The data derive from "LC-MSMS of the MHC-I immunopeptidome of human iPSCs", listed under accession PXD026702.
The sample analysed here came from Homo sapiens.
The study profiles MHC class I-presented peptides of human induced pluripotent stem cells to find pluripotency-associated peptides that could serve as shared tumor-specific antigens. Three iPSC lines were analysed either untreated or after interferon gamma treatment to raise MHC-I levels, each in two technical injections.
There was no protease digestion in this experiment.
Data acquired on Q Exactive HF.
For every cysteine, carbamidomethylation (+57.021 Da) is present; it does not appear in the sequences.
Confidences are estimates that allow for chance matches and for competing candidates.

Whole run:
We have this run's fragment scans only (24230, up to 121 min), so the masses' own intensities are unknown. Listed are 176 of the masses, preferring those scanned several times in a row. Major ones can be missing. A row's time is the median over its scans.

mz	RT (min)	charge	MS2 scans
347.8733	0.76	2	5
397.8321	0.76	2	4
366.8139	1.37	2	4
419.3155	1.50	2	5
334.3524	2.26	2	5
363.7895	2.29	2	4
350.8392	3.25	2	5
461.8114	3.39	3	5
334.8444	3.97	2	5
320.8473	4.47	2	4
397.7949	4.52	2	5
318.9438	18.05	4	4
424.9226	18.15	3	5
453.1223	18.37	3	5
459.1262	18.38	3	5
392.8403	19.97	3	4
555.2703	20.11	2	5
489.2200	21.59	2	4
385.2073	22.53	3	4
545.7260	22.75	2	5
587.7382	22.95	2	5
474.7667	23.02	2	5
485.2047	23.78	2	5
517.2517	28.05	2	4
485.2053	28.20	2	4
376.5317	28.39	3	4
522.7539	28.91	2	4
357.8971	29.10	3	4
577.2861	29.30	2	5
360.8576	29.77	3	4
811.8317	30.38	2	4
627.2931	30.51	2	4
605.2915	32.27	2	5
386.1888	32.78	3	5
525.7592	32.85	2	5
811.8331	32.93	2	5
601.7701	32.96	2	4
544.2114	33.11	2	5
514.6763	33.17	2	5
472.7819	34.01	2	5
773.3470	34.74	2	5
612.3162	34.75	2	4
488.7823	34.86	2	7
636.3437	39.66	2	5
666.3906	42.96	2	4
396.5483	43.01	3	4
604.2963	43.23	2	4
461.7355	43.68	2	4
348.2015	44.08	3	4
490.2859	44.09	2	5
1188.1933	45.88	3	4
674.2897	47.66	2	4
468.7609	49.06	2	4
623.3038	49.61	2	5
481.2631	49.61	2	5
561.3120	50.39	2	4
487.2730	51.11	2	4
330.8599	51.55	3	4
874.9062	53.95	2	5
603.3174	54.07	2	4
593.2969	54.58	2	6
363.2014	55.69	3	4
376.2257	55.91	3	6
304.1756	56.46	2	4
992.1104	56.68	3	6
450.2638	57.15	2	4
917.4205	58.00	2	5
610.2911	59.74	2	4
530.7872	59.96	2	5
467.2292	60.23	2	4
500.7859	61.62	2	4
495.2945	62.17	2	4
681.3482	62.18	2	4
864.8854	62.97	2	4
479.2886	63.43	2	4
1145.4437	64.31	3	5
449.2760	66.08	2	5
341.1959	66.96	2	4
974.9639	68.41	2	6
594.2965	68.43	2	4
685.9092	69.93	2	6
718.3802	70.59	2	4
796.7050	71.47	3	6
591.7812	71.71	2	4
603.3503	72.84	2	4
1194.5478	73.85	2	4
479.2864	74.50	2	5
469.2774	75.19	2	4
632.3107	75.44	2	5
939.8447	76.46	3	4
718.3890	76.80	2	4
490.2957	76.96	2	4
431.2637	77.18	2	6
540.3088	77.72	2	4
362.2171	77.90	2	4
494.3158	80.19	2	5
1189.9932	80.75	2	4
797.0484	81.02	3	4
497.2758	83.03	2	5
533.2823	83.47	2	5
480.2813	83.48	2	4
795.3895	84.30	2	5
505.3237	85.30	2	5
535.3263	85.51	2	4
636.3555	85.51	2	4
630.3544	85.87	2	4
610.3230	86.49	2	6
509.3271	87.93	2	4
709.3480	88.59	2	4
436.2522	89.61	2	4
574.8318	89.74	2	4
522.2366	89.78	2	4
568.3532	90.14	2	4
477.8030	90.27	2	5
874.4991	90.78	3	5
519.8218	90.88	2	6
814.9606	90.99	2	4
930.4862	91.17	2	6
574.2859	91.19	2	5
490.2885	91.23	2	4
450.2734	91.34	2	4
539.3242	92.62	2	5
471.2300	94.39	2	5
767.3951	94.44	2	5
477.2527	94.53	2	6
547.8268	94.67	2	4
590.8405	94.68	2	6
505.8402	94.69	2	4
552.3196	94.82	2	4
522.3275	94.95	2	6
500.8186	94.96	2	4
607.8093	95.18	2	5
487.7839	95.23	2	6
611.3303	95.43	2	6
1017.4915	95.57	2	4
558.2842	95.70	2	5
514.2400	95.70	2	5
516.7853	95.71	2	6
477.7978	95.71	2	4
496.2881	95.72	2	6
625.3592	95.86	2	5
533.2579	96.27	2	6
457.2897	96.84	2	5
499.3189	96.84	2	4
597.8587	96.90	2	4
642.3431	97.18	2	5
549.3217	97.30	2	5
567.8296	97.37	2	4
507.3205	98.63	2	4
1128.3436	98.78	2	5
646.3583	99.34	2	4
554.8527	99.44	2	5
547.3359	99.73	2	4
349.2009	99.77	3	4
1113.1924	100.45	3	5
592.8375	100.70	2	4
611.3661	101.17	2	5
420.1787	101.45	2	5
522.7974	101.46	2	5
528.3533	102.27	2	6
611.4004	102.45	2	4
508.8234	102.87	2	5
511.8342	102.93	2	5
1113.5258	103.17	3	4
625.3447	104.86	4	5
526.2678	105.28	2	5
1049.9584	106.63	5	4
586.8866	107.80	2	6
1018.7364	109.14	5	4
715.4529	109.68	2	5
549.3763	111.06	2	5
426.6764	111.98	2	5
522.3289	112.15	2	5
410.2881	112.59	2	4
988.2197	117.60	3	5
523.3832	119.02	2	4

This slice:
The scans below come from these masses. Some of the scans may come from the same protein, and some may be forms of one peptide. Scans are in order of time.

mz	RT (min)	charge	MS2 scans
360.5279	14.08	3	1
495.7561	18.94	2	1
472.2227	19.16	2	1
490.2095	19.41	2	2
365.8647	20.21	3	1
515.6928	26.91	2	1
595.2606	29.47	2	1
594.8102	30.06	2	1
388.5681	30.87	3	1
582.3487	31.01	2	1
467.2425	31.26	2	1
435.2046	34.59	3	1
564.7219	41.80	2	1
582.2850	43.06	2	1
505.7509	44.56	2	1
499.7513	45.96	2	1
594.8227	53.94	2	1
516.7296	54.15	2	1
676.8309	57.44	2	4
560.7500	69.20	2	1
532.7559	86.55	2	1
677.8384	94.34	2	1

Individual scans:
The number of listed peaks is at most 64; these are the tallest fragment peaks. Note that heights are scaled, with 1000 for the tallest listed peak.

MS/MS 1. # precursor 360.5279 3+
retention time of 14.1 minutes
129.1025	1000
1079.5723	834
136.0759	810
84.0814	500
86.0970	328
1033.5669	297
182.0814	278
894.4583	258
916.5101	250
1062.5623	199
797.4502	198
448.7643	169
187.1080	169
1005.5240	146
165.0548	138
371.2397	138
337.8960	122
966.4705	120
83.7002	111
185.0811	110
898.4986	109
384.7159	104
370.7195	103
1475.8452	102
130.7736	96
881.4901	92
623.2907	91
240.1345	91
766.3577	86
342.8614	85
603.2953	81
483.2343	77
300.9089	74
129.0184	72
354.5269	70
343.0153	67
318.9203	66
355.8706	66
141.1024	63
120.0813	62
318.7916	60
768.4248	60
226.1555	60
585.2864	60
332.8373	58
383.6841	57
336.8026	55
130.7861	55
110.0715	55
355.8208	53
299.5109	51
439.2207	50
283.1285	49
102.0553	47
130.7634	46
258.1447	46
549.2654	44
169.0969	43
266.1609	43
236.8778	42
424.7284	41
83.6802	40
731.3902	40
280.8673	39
Rank 1: GKKPEEKTY
Confidence in the match: 95%
Next best: none close
From: FACT complex subunit SPT16 (SUPT16H, Q9Y5B9)
Peaks accounted for: 84.0814 is imm K-NH3, 102.0553 is imm E, 136.0759 is imm Y, 169.0969 is b2-NH3, 182.0814 is y1, 283.1285 is y2, 354.5269 is parent-H2O+++, 383.6841 is y6++, 439.2207 is y7-NH3++, 585.2864 is PEEKT internal, 766.3577 is y6, 797.4502 is b7, 894.4583 is y7, 898.4986 is b8, 1005.5240 is y8-NH3, 1079.5723 is parent

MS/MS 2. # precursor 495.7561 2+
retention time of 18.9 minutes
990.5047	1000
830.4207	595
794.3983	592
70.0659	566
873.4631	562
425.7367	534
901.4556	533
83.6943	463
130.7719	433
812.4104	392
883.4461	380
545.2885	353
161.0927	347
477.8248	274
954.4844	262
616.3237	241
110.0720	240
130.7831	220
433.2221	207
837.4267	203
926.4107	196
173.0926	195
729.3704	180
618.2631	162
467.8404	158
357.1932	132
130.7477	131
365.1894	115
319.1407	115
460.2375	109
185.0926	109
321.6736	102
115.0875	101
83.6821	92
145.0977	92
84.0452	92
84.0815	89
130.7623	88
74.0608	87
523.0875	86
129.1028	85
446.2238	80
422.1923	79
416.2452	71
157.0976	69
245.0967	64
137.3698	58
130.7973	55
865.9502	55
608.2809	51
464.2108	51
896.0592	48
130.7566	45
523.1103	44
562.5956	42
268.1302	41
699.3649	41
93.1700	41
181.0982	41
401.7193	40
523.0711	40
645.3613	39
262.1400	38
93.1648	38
Rank 1: RKMEPSTAA
Confidence in the match: 98%
Next best: none close
From: Dolichyl-diphosphooligosaccharide--protein glycosyltransferase 48 kDa subunit (DDOST, P39656)
Peaks accounted for: 70.0659 is imm P, 74.0608 is imm T, 84.0452 is imm E-H2O, 84.0815 is imm K-NH3, 161.0927 is y2, 262.1400 is y3, 321.6736 is b5++, 365.1894 is b6++, 416.2452 is b3, 446.2238 is y5, 545.2885 is b4, 729.3704 is b6, 812.4104 is b7-H2O, 830.4207 is b7, 873.4631 is a8, 883.4461 is b8-H2O, 901.4556 is b8, 990.5047 is parent

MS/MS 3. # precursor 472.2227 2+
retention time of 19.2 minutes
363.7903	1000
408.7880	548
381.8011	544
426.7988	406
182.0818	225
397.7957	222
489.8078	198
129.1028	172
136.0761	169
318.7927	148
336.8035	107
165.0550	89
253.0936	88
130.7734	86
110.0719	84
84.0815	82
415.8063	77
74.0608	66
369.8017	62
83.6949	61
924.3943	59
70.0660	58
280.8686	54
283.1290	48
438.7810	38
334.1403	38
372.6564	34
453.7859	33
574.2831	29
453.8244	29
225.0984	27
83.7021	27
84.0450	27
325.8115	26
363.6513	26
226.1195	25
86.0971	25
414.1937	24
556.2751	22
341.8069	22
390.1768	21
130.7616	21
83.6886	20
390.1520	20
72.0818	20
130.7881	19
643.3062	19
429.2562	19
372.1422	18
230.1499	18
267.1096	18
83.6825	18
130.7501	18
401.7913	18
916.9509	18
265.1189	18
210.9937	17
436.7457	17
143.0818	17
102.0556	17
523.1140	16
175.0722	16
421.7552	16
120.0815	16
Rank 1: TKADGTSTY
Confidence in the match: 90%
Next best: none close
From: E3 ubiquitin-protein ligase TRAF7 (TRAF7, Q6Q0C0)
Peaks accounted for: 74.0608 is a1, 84.0815 is imm K-NH3, 136.0761 is imm Y, 182.0818 is y1, 230.1499 is b2, 265.1189 is y2-H2O, 283.1290 is y2, 556.2751 is b6-H2O, 574.2831 is b6, 643.3062 is b7-H2O

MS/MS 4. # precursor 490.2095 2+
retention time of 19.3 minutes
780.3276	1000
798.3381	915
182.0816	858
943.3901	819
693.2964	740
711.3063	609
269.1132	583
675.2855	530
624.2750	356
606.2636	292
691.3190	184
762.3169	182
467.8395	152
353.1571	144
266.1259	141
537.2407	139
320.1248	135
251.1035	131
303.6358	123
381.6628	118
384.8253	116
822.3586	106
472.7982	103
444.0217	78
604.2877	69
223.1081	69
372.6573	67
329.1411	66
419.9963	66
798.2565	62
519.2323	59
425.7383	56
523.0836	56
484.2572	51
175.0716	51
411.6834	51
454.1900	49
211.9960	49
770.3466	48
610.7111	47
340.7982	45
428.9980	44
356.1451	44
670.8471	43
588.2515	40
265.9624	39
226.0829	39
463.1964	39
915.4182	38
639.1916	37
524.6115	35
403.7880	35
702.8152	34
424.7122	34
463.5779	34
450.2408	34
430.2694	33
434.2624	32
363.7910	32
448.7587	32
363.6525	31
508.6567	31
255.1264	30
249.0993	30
Rank 1: HQSPSSSSY
Confidence in the match: 99%
Next best: none close
From: Zinc finger and BTB domain-containing protein 43 (ZBTB43, O43298)
Peaks accounted for: 175.0716 is SS internal, 182.0816 is y1, 249.0993 is b2-NH3, 251.1035 is y2-H2O, 266.1259 is b2, 269.1132 is y2, 303.6358 is b6-H2O++, 353.1571 is b3, 356.1451 is y3, 519.2323 is b5-H2O, 537.2407 is b5, 606.2636 is b6-H2O, 624.2750 is b6, 693.2964 is b7-H2O, 711.3063 is b7, 770.3466 is a8, 780.3276 is b8-H2O, 798.3381 is b8

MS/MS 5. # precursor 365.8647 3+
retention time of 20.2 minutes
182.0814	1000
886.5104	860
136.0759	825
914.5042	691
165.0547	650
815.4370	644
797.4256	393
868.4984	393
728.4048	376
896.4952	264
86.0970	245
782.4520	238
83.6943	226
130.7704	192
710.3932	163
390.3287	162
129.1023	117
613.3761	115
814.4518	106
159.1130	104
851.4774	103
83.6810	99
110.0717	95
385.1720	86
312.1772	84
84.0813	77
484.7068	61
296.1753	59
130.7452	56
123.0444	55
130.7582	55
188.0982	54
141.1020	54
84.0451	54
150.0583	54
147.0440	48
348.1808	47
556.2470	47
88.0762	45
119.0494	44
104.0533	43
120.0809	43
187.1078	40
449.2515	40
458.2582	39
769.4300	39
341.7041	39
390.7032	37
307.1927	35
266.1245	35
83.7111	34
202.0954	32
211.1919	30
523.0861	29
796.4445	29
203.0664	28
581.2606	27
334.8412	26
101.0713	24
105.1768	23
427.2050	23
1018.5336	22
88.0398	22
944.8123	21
Rank 1: RKKEADSVY
Confidence in the match: 99%
Next best: none close
From: Protein SON (SON, P18583)
Peaks accounted for: 84.0451 is imm E-H2O, 84.0813 is imm K-NH3, 88.0398 is imm D, 136.0759 is imm Y, 159.1130 is SV-CO internal, 182.0814 is y1, 187.1078 is SV internal, 203.0664 is DS internal, 307.1927 is b5++, 613.3761 is b5, 710.3932 is b6-H2O, 728.4048 is b6, 797.4256 is b7-H2O, 815.4370 is b7, 886.5104 is a8, 896.4952 is b8-H2O, 914.5042 is b8

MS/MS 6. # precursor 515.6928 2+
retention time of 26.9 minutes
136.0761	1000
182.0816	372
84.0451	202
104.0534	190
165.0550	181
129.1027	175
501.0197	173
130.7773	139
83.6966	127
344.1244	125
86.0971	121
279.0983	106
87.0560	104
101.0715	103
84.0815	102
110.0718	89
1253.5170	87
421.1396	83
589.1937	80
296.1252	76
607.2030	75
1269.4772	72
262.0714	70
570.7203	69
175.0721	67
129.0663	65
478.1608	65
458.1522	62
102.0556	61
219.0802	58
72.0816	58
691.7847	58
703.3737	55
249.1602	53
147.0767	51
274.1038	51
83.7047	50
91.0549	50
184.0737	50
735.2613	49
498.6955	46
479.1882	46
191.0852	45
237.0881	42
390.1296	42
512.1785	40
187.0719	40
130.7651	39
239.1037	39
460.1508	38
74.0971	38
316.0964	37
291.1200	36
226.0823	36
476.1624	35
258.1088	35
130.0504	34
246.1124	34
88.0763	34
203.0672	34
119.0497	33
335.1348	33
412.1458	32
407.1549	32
Rank 1: MSDSGEQNY
Confidence in the match: 99%
Next best: none close
From: Transformer-2 protein homolog beta (TRA2B, P62995)
Peaks accounted for: 84.0451 is imm E-H2O, 87.0560 is imm N, 101.0715 is imm Q, 102.0556 is imm E, 104.0534 is imm M, 136.0761 is imm Y, 175.0721 is SD-CO internal, 182.0816 is y1, 187.0719 is GE internal, 191.0852 is a2, 203.0672 is SD internal, 219.0802 is b2, 258.1088 is EQ internal, 274.1038 is SGE internal, 279.0983 is y2-NH3, 296.1252 is y2, 316.0964 is b3-H2O, 407.1549 is y3-NH3, 421.1396 is b4, 460.1508 is b5-H2O, 478.1608 is b5, 589.1937 is b6-H2O, 607.2030 is b6, 735.2613 is b7

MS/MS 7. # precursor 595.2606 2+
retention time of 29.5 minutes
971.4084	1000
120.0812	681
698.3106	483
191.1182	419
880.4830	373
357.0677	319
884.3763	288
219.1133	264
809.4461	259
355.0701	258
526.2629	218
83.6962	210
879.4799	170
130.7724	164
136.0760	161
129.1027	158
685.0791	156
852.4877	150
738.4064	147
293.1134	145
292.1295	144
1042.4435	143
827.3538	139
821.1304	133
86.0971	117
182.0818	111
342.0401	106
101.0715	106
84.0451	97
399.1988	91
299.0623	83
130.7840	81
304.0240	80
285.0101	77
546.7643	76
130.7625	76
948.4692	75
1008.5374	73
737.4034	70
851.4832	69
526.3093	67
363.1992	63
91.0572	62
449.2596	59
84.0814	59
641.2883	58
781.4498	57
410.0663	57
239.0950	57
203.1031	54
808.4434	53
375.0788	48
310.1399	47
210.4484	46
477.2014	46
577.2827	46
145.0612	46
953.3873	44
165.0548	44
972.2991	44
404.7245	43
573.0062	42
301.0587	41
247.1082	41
Rank 1: FASGEGDYSTR
Confidence in the match: 99%
Next best: none close
From: Prolyl 4-hydroxylase subunit alpha-1 (P4HA1, P13674)
Peaks accounted for: 84.0451 is imm E-H2O, 120.0812 is imm F, 136.0760 is imm Y, 145.0612 is SG internal, 191.1182 is a2, 219.1133 is b2, 363.1992 is y3, 477.2014 is y9-H2O++, 526.2629 is y4, 641.2883 is y5, 698.3106 is y6, 827.3538 is y7, 884.3763 is y8, 971.4084 is y9, 1042.4435 is y10
Likely interfering peptide: LQRQPNAAQY (2+, m/z 594.81): 182.0818 is y1, 310.1399 is y2, 526.3093 is b4, 737.4034 is b6, 808.4434 is b7, 879.4799 is b8

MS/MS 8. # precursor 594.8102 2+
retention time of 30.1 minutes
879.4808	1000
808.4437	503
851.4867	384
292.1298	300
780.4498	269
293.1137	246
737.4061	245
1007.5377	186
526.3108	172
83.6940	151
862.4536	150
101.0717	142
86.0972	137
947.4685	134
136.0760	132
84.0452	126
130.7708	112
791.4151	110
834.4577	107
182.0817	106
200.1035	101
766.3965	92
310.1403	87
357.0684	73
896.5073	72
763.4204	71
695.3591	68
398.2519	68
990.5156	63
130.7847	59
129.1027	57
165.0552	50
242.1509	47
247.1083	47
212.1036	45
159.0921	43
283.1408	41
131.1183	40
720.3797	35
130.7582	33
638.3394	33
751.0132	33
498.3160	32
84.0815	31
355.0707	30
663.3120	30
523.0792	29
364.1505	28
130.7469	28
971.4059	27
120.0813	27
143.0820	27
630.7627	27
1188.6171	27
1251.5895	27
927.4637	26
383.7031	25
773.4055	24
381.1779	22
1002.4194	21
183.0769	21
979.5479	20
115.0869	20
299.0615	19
Rank 1: LQRQPNAAQY
Confidence in the match: 99%
Next best: none close
From: Polyhomeotic-like protein 1 (PHC1, P78364)
Peaks accounted for: 84.0452 is imm Q-NH3, 86.0972 is imm L/I, 101.0717 is imm Q, 115.0869 is AA-CO internal, 136.0760 is imm Y, 143.0820 is AA internal, 182.0817 is y1, 200.1035 is AQ internal, 212.1036 is PN internal, 242.1509 is b2, 283.1408 is PNA internal, 292.1298 is y2-H2O, 293.1137 is y2-NH3, 310.1403 is y2, 364.1505 is y3-NH3, 381.1779 is y3, 398.2519 is b3, 498.3160 is a4, 526.3108 is b4, 663.3120 is y6, 720.3797 is b6-NH3, 737.4061 is b6, 780.4498 is a7, 791.4151 is b7-NH3, 808.4437 is b7, 851.4867 is a8, 862.4536 is b8-NH3, 879.4808 is b8, 947.4685 is y8, 979.5479 is a9, 990.5156 is b9-NH3, 1007.5377 is b9, 1188.6171 is parent

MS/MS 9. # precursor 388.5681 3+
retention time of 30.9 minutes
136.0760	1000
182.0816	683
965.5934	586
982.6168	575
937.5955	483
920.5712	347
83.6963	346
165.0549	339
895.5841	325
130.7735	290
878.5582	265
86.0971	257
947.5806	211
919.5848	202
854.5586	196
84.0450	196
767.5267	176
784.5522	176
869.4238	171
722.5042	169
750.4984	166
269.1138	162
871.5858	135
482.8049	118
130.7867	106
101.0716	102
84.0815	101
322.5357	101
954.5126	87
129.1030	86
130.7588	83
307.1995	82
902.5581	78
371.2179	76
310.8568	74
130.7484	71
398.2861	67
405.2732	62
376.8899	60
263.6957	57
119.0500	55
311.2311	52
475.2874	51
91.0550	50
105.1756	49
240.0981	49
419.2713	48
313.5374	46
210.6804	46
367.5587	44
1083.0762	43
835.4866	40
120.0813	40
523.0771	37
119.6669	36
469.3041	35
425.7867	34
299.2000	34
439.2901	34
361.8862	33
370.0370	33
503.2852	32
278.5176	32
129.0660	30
Rank 1: RKLKIQQSY
Confidence in the match: 99%
Next best: none close
From: Thyroid transcription factor 1-associated protein 26 (CCDC59, Q9P031)
Peaks accounted for: 84.0450 is imm Q-NH3, 84.0815 is imm K-NH3, 86.0971 is imm L/I, 101.0716 is imm Q, 136.0760 is imm Y, 182.0816 is y1, 263.6957 is b4++, 269.1138 is y2, 311.2311 is b5-H2O++, 398.2861 is b3, 439.2901 is b7-H2O++, 482.8049 is b8-H2O++, 750.4984 is b6-NH3, 767.5267 is b6, 878.5582 is b7-NH3, 895.5841 is b7, 965.5934 is b8-NH3, 982.6168 is b8

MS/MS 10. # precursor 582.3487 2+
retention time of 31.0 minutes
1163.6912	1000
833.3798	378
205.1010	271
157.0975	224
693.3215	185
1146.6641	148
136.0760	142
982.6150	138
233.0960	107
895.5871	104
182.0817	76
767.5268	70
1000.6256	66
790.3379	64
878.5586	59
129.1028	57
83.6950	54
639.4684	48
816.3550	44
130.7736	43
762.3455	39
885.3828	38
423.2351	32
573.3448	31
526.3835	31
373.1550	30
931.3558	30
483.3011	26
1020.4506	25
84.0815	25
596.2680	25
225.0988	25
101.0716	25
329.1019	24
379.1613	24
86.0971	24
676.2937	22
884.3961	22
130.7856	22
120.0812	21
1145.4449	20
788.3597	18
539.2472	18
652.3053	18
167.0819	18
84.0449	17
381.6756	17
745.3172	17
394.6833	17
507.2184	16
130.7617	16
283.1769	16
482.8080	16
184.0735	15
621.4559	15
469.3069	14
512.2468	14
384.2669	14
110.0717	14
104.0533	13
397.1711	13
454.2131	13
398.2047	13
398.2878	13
The same neutral mass as scan 9, at another charge and at about the same time. Shared peaks include scan 9's b3, b6, b7, b8 and y1.
Rank 1: RKLKIQQSY
Confidence in the match: 99%
Next best: none close
From: Thyroid transcription factor 1-associated protein 26 (CCDC59, Q9P031)
Peaks accounted for: 84.0449 is imm Q-NH3, 84.0815 is imm K-NH3, 86.0971 is imm L/I, 101.0716 is imm Q, 136.0760 is imm Y, 182.0817 is y1, 379.1613 is y3-H2O, 384.2669 is b6++, 397.1711 is y3, 398.2878 is b3, 482.8080 is b8-H2O++, 483.3011 is b8-NH3++, 507.2184 is y4-H2O, 526.3835 is b4, 573.3448 is parent-H2O++, 621.4559 is b5-H2O, 639.4684 is b5, 767.5268 is b6, 878.5586 is b7-NH3, 895.5871 is b7, 982.6150 is b8, 1163.6912 is parent

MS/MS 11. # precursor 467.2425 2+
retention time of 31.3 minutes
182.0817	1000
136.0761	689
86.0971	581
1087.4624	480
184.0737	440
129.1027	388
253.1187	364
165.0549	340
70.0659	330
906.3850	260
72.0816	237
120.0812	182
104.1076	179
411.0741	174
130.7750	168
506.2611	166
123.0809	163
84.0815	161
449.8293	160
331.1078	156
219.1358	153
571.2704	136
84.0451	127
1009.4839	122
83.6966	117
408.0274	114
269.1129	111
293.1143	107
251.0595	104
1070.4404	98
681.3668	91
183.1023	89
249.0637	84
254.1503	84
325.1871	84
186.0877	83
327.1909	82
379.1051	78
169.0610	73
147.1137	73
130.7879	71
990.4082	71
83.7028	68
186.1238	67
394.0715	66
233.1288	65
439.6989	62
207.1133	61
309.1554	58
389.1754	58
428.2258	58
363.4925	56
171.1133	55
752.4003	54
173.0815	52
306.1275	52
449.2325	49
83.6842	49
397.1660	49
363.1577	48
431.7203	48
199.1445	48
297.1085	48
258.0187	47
Rank 1: GKNQPGVAY
Confidence in the match: 98%
Next best: none close
From: SPRY domain-containing SOCS box protein 4 (SPSB4, Q96A44)
Peaks accounted for: 70.0659 is imm P, 72.0816 is imm V, 84.0451 is imm Q-NH3, 84.0815 is imm K-NH3, 136.0761 is imm Y, 182.0817 is y1, 186.1238 is b2, 253.1187 is y2, 254.1503 is PGV internal, 325.1871 is PGVA internal, 428.2258 is b4, 506.2611 is y5, 681.3668 is b7, 752.4003 is b8

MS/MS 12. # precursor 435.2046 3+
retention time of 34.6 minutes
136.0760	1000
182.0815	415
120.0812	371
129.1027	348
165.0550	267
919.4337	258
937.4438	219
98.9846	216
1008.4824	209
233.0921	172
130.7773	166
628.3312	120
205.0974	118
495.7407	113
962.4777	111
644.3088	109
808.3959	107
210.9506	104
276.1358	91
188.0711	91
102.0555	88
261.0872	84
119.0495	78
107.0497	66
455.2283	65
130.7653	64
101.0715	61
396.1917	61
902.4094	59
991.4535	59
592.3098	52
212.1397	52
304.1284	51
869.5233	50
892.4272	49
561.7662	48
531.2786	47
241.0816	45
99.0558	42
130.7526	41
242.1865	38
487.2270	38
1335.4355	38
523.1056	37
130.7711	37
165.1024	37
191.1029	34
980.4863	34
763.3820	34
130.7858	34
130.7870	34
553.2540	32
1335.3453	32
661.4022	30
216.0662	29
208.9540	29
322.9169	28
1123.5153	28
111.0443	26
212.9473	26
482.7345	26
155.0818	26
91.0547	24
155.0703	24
Rank 1: KM(+15.99)KEFQEANY
Confidence in the match: 99%
Next best: none close
From: Polyhomeotic-like protein 1 (PHC1, P78364)
Peaks accounted for: 101.0715 is imm Q, 102.0555 is imm E, 120.0812 is imm F, 136.0760 is imm Y, 182.0815 is y1, 212.1397 is b2-CH4SO, 276.1358 is b2, 396.1917 is b6-NH3++, 495.7407 is b8-H2O++, 553.2540 is b9-NH3++, 561.7662 is b9++, 808.3959 is b6, 919.4337 is b7-H2O, 937.4438 is b7, 980.4863 is a8, 991.4535 is b8-NH3, 1008.4824 is b8

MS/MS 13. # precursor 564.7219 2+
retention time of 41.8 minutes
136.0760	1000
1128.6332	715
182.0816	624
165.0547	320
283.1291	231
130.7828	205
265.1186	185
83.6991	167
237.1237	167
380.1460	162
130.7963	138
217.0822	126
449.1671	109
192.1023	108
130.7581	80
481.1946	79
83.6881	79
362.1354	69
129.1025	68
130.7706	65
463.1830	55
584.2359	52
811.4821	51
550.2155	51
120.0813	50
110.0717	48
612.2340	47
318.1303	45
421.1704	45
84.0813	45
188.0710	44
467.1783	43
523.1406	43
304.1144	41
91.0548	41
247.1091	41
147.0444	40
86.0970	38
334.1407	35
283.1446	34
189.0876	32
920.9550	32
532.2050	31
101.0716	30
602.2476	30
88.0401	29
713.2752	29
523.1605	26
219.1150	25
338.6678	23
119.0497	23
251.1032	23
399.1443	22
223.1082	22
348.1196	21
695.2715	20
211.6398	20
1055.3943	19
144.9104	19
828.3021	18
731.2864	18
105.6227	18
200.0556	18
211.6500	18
Rank 1: YTDSYTDTY
Confidence in the match: 99%
Next best: none close
From: Protein SON (SON, P18583)
Peaks accounted for: 88.0401 is imm D, 136.0760 is imm Y, 182.0816 is y1, 189.0876 is TD-CO internal, 217.0822 is TD internal, 223.1082 is SY-CO internal, 237.1237 is a2, 247.1091 is b2-H2O, 251.1032 is SY internal, 265.1186 is b2, 283.1291 is y2, 304.1144 is TDS internal, 318.1303 is TDT internal, 362.1354 is b3-H2O, 380.1460 is b3, 449.1671 is b4-H2O, 467.1783 is b4, 481.1946 is y4-H2O, 612.2340 is b5-H2O, 713.2752 is b6-H2O, 731.2864 is b6, 828.3021 is b7-H2O

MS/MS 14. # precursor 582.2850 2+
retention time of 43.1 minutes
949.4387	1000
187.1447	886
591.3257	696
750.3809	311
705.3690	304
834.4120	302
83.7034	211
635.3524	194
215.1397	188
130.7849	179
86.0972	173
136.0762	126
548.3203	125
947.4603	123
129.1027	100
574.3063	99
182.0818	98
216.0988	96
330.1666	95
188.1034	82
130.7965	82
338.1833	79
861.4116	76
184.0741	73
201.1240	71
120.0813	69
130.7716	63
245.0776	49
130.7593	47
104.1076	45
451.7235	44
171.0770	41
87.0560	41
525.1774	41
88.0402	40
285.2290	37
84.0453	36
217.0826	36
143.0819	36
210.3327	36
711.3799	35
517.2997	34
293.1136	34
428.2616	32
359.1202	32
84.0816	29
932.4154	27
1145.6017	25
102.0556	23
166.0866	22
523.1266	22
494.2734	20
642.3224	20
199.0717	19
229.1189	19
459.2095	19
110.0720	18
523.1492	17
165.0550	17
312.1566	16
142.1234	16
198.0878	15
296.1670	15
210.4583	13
Rank 1: TLDENPGVRY
Confidence in the match: 90%
Next best: none close
From: Syntaxin-binding protein 3 (STXBP3, O00186)
Peaks accounted for: 84.0453 is imm E-H2O, 86.0972 is imm L/I, 87.0560 is imm N, 88.0402 is imm D, 102.0556 is imm E, 136.0762 is imm Y, 182.0818 is y1, 187.1447 is a2, 201.1240 is LD-CO internal, 215.1397 is b2, 217.0826 is DE-CO internal, 229.1189 is LD internal, 245.0776 is DE internal, 296.1670 is y5++, 312.1566 is b3-H2O, 330.1666 is b3, 338.1833 is y2, 359.1202 is DEN internal, 459.2095 is b4, 494.2734 is y4, 591.3257 is y5, 705.3690 is y6, 834.4120 is y7, 932.4154 is y8-NH3, 949.4387 is y8

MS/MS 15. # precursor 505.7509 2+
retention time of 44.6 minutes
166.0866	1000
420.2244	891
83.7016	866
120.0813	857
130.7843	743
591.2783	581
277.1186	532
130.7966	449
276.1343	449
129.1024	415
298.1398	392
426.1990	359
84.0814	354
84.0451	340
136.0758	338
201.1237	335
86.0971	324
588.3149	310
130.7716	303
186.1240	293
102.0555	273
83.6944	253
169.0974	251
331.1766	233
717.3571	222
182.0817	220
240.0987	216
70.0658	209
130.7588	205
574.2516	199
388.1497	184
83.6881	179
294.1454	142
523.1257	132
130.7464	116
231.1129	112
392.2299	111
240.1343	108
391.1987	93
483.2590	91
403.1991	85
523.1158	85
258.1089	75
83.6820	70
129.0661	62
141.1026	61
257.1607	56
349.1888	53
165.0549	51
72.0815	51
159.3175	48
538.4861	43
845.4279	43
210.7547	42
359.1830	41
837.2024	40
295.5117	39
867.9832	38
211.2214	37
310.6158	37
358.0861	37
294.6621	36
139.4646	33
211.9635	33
Rank 1: GKYAPAEQF
Confidence in the match: 99%
Next best: none close
From: Polyhomeotic-like protein 1 (PHC1, P78364)
Peaks accounted for: 70.0658 is imm P, 84.0451 is imm E-H2O, 84.0814 is imm K-NH3, 102.0555 is imm E, 120.0813 is imm F, 136.0758 is imm Y, 166.0866 is y1, 169.0974 is b2-NH3, 186.1240 is b2, 240.0987 is EQ-H2O internal, 240.1343 is APA internal, 258.1089 is EQ internal, 276.1343 is y2-H2O, 277.1186 is y2-NH3, 294.1454 is y2, 294.6621 is b6++, 298.1398 is PAE internal, 331.1766 is b3-H2O, 349.1888 is b3, 359.1830 is b7++, 392.2299 is a4, 403.1991 is b4-NH3, 420.2244 is b4, 426.1990 is PAEQ internal, 574.2516 is y5-NH3, 588.3149 is b6, 591.2783 is y5, 717.3571 is b7

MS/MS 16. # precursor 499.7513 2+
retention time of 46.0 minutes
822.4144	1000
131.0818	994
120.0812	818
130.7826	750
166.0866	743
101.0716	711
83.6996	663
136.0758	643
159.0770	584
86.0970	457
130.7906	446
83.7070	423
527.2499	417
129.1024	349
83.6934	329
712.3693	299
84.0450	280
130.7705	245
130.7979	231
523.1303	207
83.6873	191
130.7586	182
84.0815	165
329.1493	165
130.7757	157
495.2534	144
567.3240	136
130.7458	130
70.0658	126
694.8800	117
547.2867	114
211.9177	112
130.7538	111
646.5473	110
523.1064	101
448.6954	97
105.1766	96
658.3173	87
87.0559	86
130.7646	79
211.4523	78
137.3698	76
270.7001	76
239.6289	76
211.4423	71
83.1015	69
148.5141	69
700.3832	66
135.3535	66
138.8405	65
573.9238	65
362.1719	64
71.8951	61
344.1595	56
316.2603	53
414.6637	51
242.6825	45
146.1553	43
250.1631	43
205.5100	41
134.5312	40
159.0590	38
Rank 1: SAQGKPTYF
Confidence in the match: 99%
Next best: none close
From: Protein lin-28 homolog A (LIN28A, Q9H9Z2)
Peaks accounted for: 70.0658 is imm P, 84.0450 is imm Q-NH3, 84.0815 is imm K-NH3, 101.0716 is imm Q, 120.0812 is imm F, 131.0818 is a2, 136.0758 is imm Y, 159.0770 is b2, 166.0866 is y1, 329.1493 is y2, 344.1595 is b4, 362.1719 is PTY internal, 527.2499 is y4, 712.3693 is y6, 822.4144 is y7-H2O

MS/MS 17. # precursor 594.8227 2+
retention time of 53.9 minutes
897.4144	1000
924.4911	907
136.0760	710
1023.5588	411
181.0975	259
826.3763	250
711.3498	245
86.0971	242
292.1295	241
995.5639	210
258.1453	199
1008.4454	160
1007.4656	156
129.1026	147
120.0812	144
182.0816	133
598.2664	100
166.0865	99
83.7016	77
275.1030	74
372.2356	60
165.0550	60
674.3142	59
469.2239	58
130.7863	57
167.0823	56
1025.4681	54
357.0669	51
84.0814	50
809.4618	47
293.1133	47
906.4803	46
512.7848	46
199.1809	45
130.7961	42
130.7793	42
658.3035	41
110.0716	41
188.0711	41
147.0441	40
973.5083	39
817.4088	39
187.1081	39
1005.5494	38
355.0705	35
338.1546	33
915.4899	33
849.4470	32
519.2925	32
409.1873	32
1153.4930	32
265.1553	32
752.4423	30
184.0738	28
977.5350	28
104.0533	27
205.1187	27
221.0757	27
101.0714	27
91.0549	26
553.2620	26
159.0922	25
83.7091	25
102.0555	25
Rank 1: SKRPPSVGDVF
Confidence in the match: 99%
Next best: none close
From: Protein FAM193A (FAM193A, P78312)
Peaks accounted for: 84.0814 is imm K-NH3, 120.0812 is imm F, 166.0865 is y1, 265.1553 is y2, 372.2356 is b3, 553.2620 is PPSVGD internal, 752.4423 is b7, 809.4618 is b8, 817.4088 is y8, 906.4803 is b9-H2O, 924.4911 is b9, 973.5083 is y9, 995.5639 is a10, 1005.5494 is b10-H2O, 1023.5588 is b10
Likely interfering peptide: YQADIERMY (2+, m/z 594.77): 182.0816 is y1, 292.1295 is b2, 469.2239 is y3, 598.2664 is y4, 711.3498 is y5, 826.3763 is y6, 897.4144 is y7, 1007.4656 is b8, 1025.4681 is y8

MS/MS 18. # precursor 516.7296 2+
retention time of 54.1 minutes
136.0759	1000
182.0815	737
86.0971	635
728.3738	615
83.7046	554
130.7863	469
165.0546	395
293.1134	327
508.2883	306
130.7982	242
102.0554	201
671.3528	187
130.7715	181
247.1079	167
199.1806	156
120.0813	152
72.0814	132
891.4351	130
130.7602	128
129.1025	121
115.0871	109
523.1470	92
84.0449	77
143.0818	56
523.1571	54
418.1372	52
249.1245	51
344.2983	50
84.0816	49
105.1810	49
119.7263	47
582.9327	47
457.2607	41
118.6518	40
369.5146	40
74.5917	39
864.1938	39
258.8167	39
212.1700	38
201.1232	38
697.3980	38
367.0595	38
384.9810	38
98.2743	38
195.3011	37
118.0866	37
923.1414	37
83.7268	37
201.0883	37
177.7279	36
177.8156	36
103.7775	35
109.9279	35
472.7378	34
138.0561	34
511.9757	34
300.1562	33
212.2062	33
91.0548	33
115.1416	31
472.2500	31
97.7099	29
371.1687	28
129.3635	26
Rank 1: no peptide assigned

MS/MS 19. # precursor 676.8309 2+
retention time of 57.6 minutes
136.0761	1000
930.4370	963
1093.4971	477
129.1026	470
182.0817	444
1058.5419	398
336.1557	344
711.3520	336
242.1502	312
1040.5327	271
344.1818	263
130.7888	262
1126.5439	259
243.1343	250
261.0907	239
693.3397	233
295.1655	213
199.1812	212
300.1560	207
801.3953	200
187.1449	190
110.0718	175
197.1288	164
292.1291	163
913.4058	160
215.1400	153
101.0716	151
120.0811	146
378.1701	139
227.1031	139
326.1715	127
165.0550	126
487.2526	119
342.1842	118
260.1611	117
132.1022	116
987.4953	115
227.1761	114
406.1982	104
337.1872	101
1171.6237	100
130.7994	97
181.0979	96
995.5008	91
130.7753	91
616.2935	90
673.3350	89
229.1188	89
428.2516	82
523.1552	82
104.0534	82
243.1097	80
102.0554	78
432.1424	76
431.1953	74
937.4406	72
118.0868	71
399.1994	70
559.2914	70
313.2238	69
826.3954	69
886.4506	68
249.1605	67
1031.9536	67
Rank 1: KLADMNQEYQL
Confidence in the match: 99%
Next best: none close
From: Probable ATP-dependent RNA helicase DDX60 (DDX60, Q8IY21)
Peaks accounted for: 101.0716 is imm Q, 102.0554 is imm E, 104.0534 is imm M, 132.1022 is y1, 136.0761 is imm Y, 242.1502 is y2-H2O, 243.1343 is y2-NH3, 260.1611 is y2, 300.1560 is LAD internal, 313.2238 is b3, 406.1982 is y3-NH3, 428.2516 is b4, 431.1953 is LADM internal, 559.2914 is b5, 673.3350 is b6, 801.3953 is b7, 913.4058 is b8-NH3, 930.4370 is b8, 1093.4971 is b9

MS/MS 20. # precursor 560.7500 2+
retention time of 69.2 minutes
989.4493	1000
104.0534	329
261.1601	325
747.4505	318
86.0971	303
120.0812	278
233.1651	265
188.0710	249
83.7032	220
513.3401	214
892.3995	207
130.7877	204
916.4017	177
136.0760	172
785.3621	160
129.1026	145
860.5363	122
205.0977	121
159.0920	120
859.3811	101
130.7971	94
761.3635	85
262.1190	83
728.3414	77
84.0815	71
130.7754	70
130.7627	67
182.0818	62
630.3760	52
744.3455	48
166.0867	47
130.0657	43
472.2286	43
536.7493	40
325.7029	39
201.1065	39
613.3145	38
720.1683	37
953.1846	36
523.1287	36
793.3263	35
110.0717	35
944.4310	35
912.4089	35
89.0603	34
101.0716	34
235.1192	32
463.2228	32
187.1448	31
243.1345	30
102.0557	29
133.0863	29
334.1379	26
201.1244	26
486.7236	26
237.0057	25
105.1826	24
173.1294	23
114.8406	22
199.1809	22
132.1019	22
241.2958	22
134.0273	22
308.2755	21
Rank 1: MPMRLDDGW
Confidence in the match: 99%
Next best: none close
From: Cilia- and flagella-associated protein 20 (CFAP20, Q9Y6A4)
Peaks accounted for: 86.0971 is imm L/I, 104.0534 is imm M, 159.0920 is imm W, 201.1065 is a2, 205.0977 is y1, 262.1190 is y2, 613.3145 is PMRLD internal, 728.3414 is PMRLDD internal, 761.3635 is y6, 859.3811 is b7, 892.3995 is y7, 916.4017 is b8, 989.4493 is y8

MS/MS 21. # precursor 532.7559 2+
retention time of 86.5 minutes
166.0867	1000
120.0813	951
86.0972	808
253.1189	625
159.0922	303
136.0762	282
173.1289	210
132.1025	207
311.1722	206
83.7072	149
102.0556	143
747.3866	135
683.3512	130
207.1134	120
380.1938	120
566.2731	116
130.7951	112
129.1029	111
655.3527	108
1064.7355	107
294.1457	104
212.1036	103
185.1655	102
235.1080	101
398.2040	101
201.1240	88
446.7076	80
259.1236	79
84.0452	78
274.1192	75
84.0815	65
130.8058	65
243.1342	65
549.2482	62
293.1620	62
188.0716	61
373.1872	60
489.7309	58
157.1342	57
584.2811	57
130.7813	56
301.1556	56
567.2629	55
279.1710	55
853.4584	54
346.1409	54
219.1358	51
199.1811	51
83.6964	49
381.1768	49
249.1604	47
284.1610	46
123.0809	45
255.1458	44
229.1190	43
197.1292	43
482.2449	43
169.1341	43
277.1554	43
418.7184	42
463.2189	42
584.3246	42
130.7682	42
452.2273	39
Rank 1: NPVSWVESF
Confidence in the match: 99%
Next best: none close
From: Protein diaphanous homolog 3 (DIAPH3, Q9NSV4)
Peaks accounted for: 84.0452 is imm E-H2O, 102.0556 is imm E, 120.0813 is imm F, 159.0922 is imm W, 166.0867 is y1, 169.1341 is PV-CO internal, 197.1292 is PV internal, 201.1240 is VE-CO internal, 212.1036 is b2, 229.1190 is VE internal, 235.1080 is y2-H2O, 253.1189 is y2, 274.1192 is SW internal, 284.1610 is PVS internal, 293.1620 is b3-H2O, 294.1457 is b3-NH3, 311.1722 is b3, 373.1872 is VSW internal, 380.1938 is b4-H2O, 381.1768 is b4-NH3, 398.2040 is b4, 463.2189 is y4-H2O, 566.2731 is b5-H2O, 567.2629 is b5-NH3, 584.2811 is b5, 683.3512 is b6

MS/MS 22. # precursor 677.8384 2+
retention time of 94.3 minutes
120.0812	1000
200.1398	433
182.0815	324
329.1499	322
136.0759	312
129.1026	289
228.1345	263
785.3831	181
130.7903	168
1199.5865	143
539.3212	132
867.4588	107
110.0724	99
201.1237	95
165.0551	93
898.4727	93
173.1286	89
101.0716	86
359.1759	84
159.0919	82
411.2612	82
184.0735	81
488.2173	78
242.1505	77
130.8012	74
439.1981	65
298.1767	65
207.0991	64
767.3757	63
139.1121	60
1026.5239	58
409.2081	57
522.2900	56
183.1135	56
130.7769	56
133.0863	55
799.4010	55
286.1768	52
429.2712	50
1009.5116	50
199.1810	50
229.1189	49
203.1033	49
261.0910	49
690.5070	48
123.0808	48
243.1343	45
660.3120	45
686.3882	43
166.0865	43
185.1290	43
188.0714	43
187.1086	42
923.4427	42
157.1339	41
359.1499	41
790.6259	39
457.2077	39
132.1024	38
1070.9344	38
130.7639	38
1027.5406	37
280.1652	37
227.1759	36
Rank 1: NIMEPSLLQFY
Confidence in the match: 99%
Next best: none close
From: Ubiquitin carboxyl-terminal hydrolase 33 (USP33, Q8TEY7)
Peaks accounted for: 101.0716 is imm Q, 120.0812 is imm F, 136.0759 is imm Y, 173.1286 is SL-CO internal, 182.0815 is y1, 183.1135 is SL-H2O internal, 199.1810 is LL-CO internal, 200.1398 is a2, 201.1237 is SL internal, 227.1759 is LL internal, 228.1345 is b2, 242.1505 is LQ internal, 261.0910 is ME internal, 280.1652 is PSL-H2O internal, 298.1767 is PSL internal, 329.1499 is y2, 359.1759 is b3, 411.2612 is PSLL internal, 439.1981 is y3-H2O, 457.2077 is y3, 488.2173 is b4, 539.3212 is PSLLQ internal, 686.3882 is PSLLQF internal, 767.3757 is b7-H2O, 785.3831 is b7, 867.4588 is y7, 898.4727 is b8, 1009.5116 is b9-NH3, 1026.5239 is b9

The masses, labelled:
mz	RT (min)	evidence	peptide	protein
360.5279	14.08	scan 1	GKKPEEKTY	SUPT16H
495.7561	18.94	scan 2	RKMEPSTAA	DDOST
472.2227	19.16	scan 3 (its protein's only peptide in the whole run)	TKADGTSTY	TRAF7 (rests on one peptide)
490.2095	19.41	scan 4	HQSPSSSSY	ZBTB43
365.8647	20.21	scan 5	RKKEADSVY	SON
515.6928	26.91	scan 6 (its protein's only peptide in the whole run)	MSDSGEQNY	TRA2B (rests on one peptide)
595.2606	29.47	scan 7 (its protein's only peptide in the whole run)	FASGEGDYSTR	P4HA1 (rests on one peptide)
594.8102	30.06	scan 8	LQRQPNAAQY	PHC1
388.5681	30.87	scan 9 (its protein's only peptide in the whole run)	RKLKIQQSY	CCDC59 (rests on one peptide)
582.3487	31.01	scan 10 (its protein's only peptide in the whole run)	RKLKIQQSY	CCDC59 (rests on one peptide)
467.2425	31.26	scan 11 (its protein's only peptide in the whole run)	GKNQPGVAY	SPSB4 (rests on one peptide)
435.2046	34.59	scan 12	KM(+15.99)KEFQEANY	PHC1
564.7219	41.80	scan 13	YTDSYTDTY	SON
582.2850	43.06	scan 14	TLDENPGVRY	STXBP3
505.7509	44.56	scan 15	GKYAPAEQF	PHC1
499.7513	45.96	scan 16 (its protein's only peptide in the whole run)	SAQGKPTYF	LIN28A (rests on one peptide)
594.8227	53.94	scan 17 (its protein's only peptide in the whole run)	SKRPPSVGDVF	FAM193A (rests on one peptide)
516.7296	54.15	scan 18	not assigned	-
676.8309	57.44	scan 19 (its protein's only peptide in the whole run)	KLADMNQEYQL	DDX60 (rests on one peptide)
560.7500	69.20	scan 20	MPMRLDDGW	CFAP20
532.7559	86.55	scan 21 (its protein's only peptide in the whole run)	NPVSWVESF	DIAPH3 (rests on one peptide)
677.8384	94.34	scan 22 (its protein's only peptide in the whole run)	NIMEPSLLQFY	USP33 (rests on one peptide)

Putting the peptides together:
- Scans 5 and 13: 2 peptides of Protein SON (SON, P18583). These scans cover residues 1132-1140 and 2184-2192 of its 2426 residues.
- Scans 8, 12 and 15: 3 peptides of Polyhomeotic-like protein 1 (PHC1, P78364). These scans cover residues 43-52, 804-812 and 841-850 of its 1004 residues.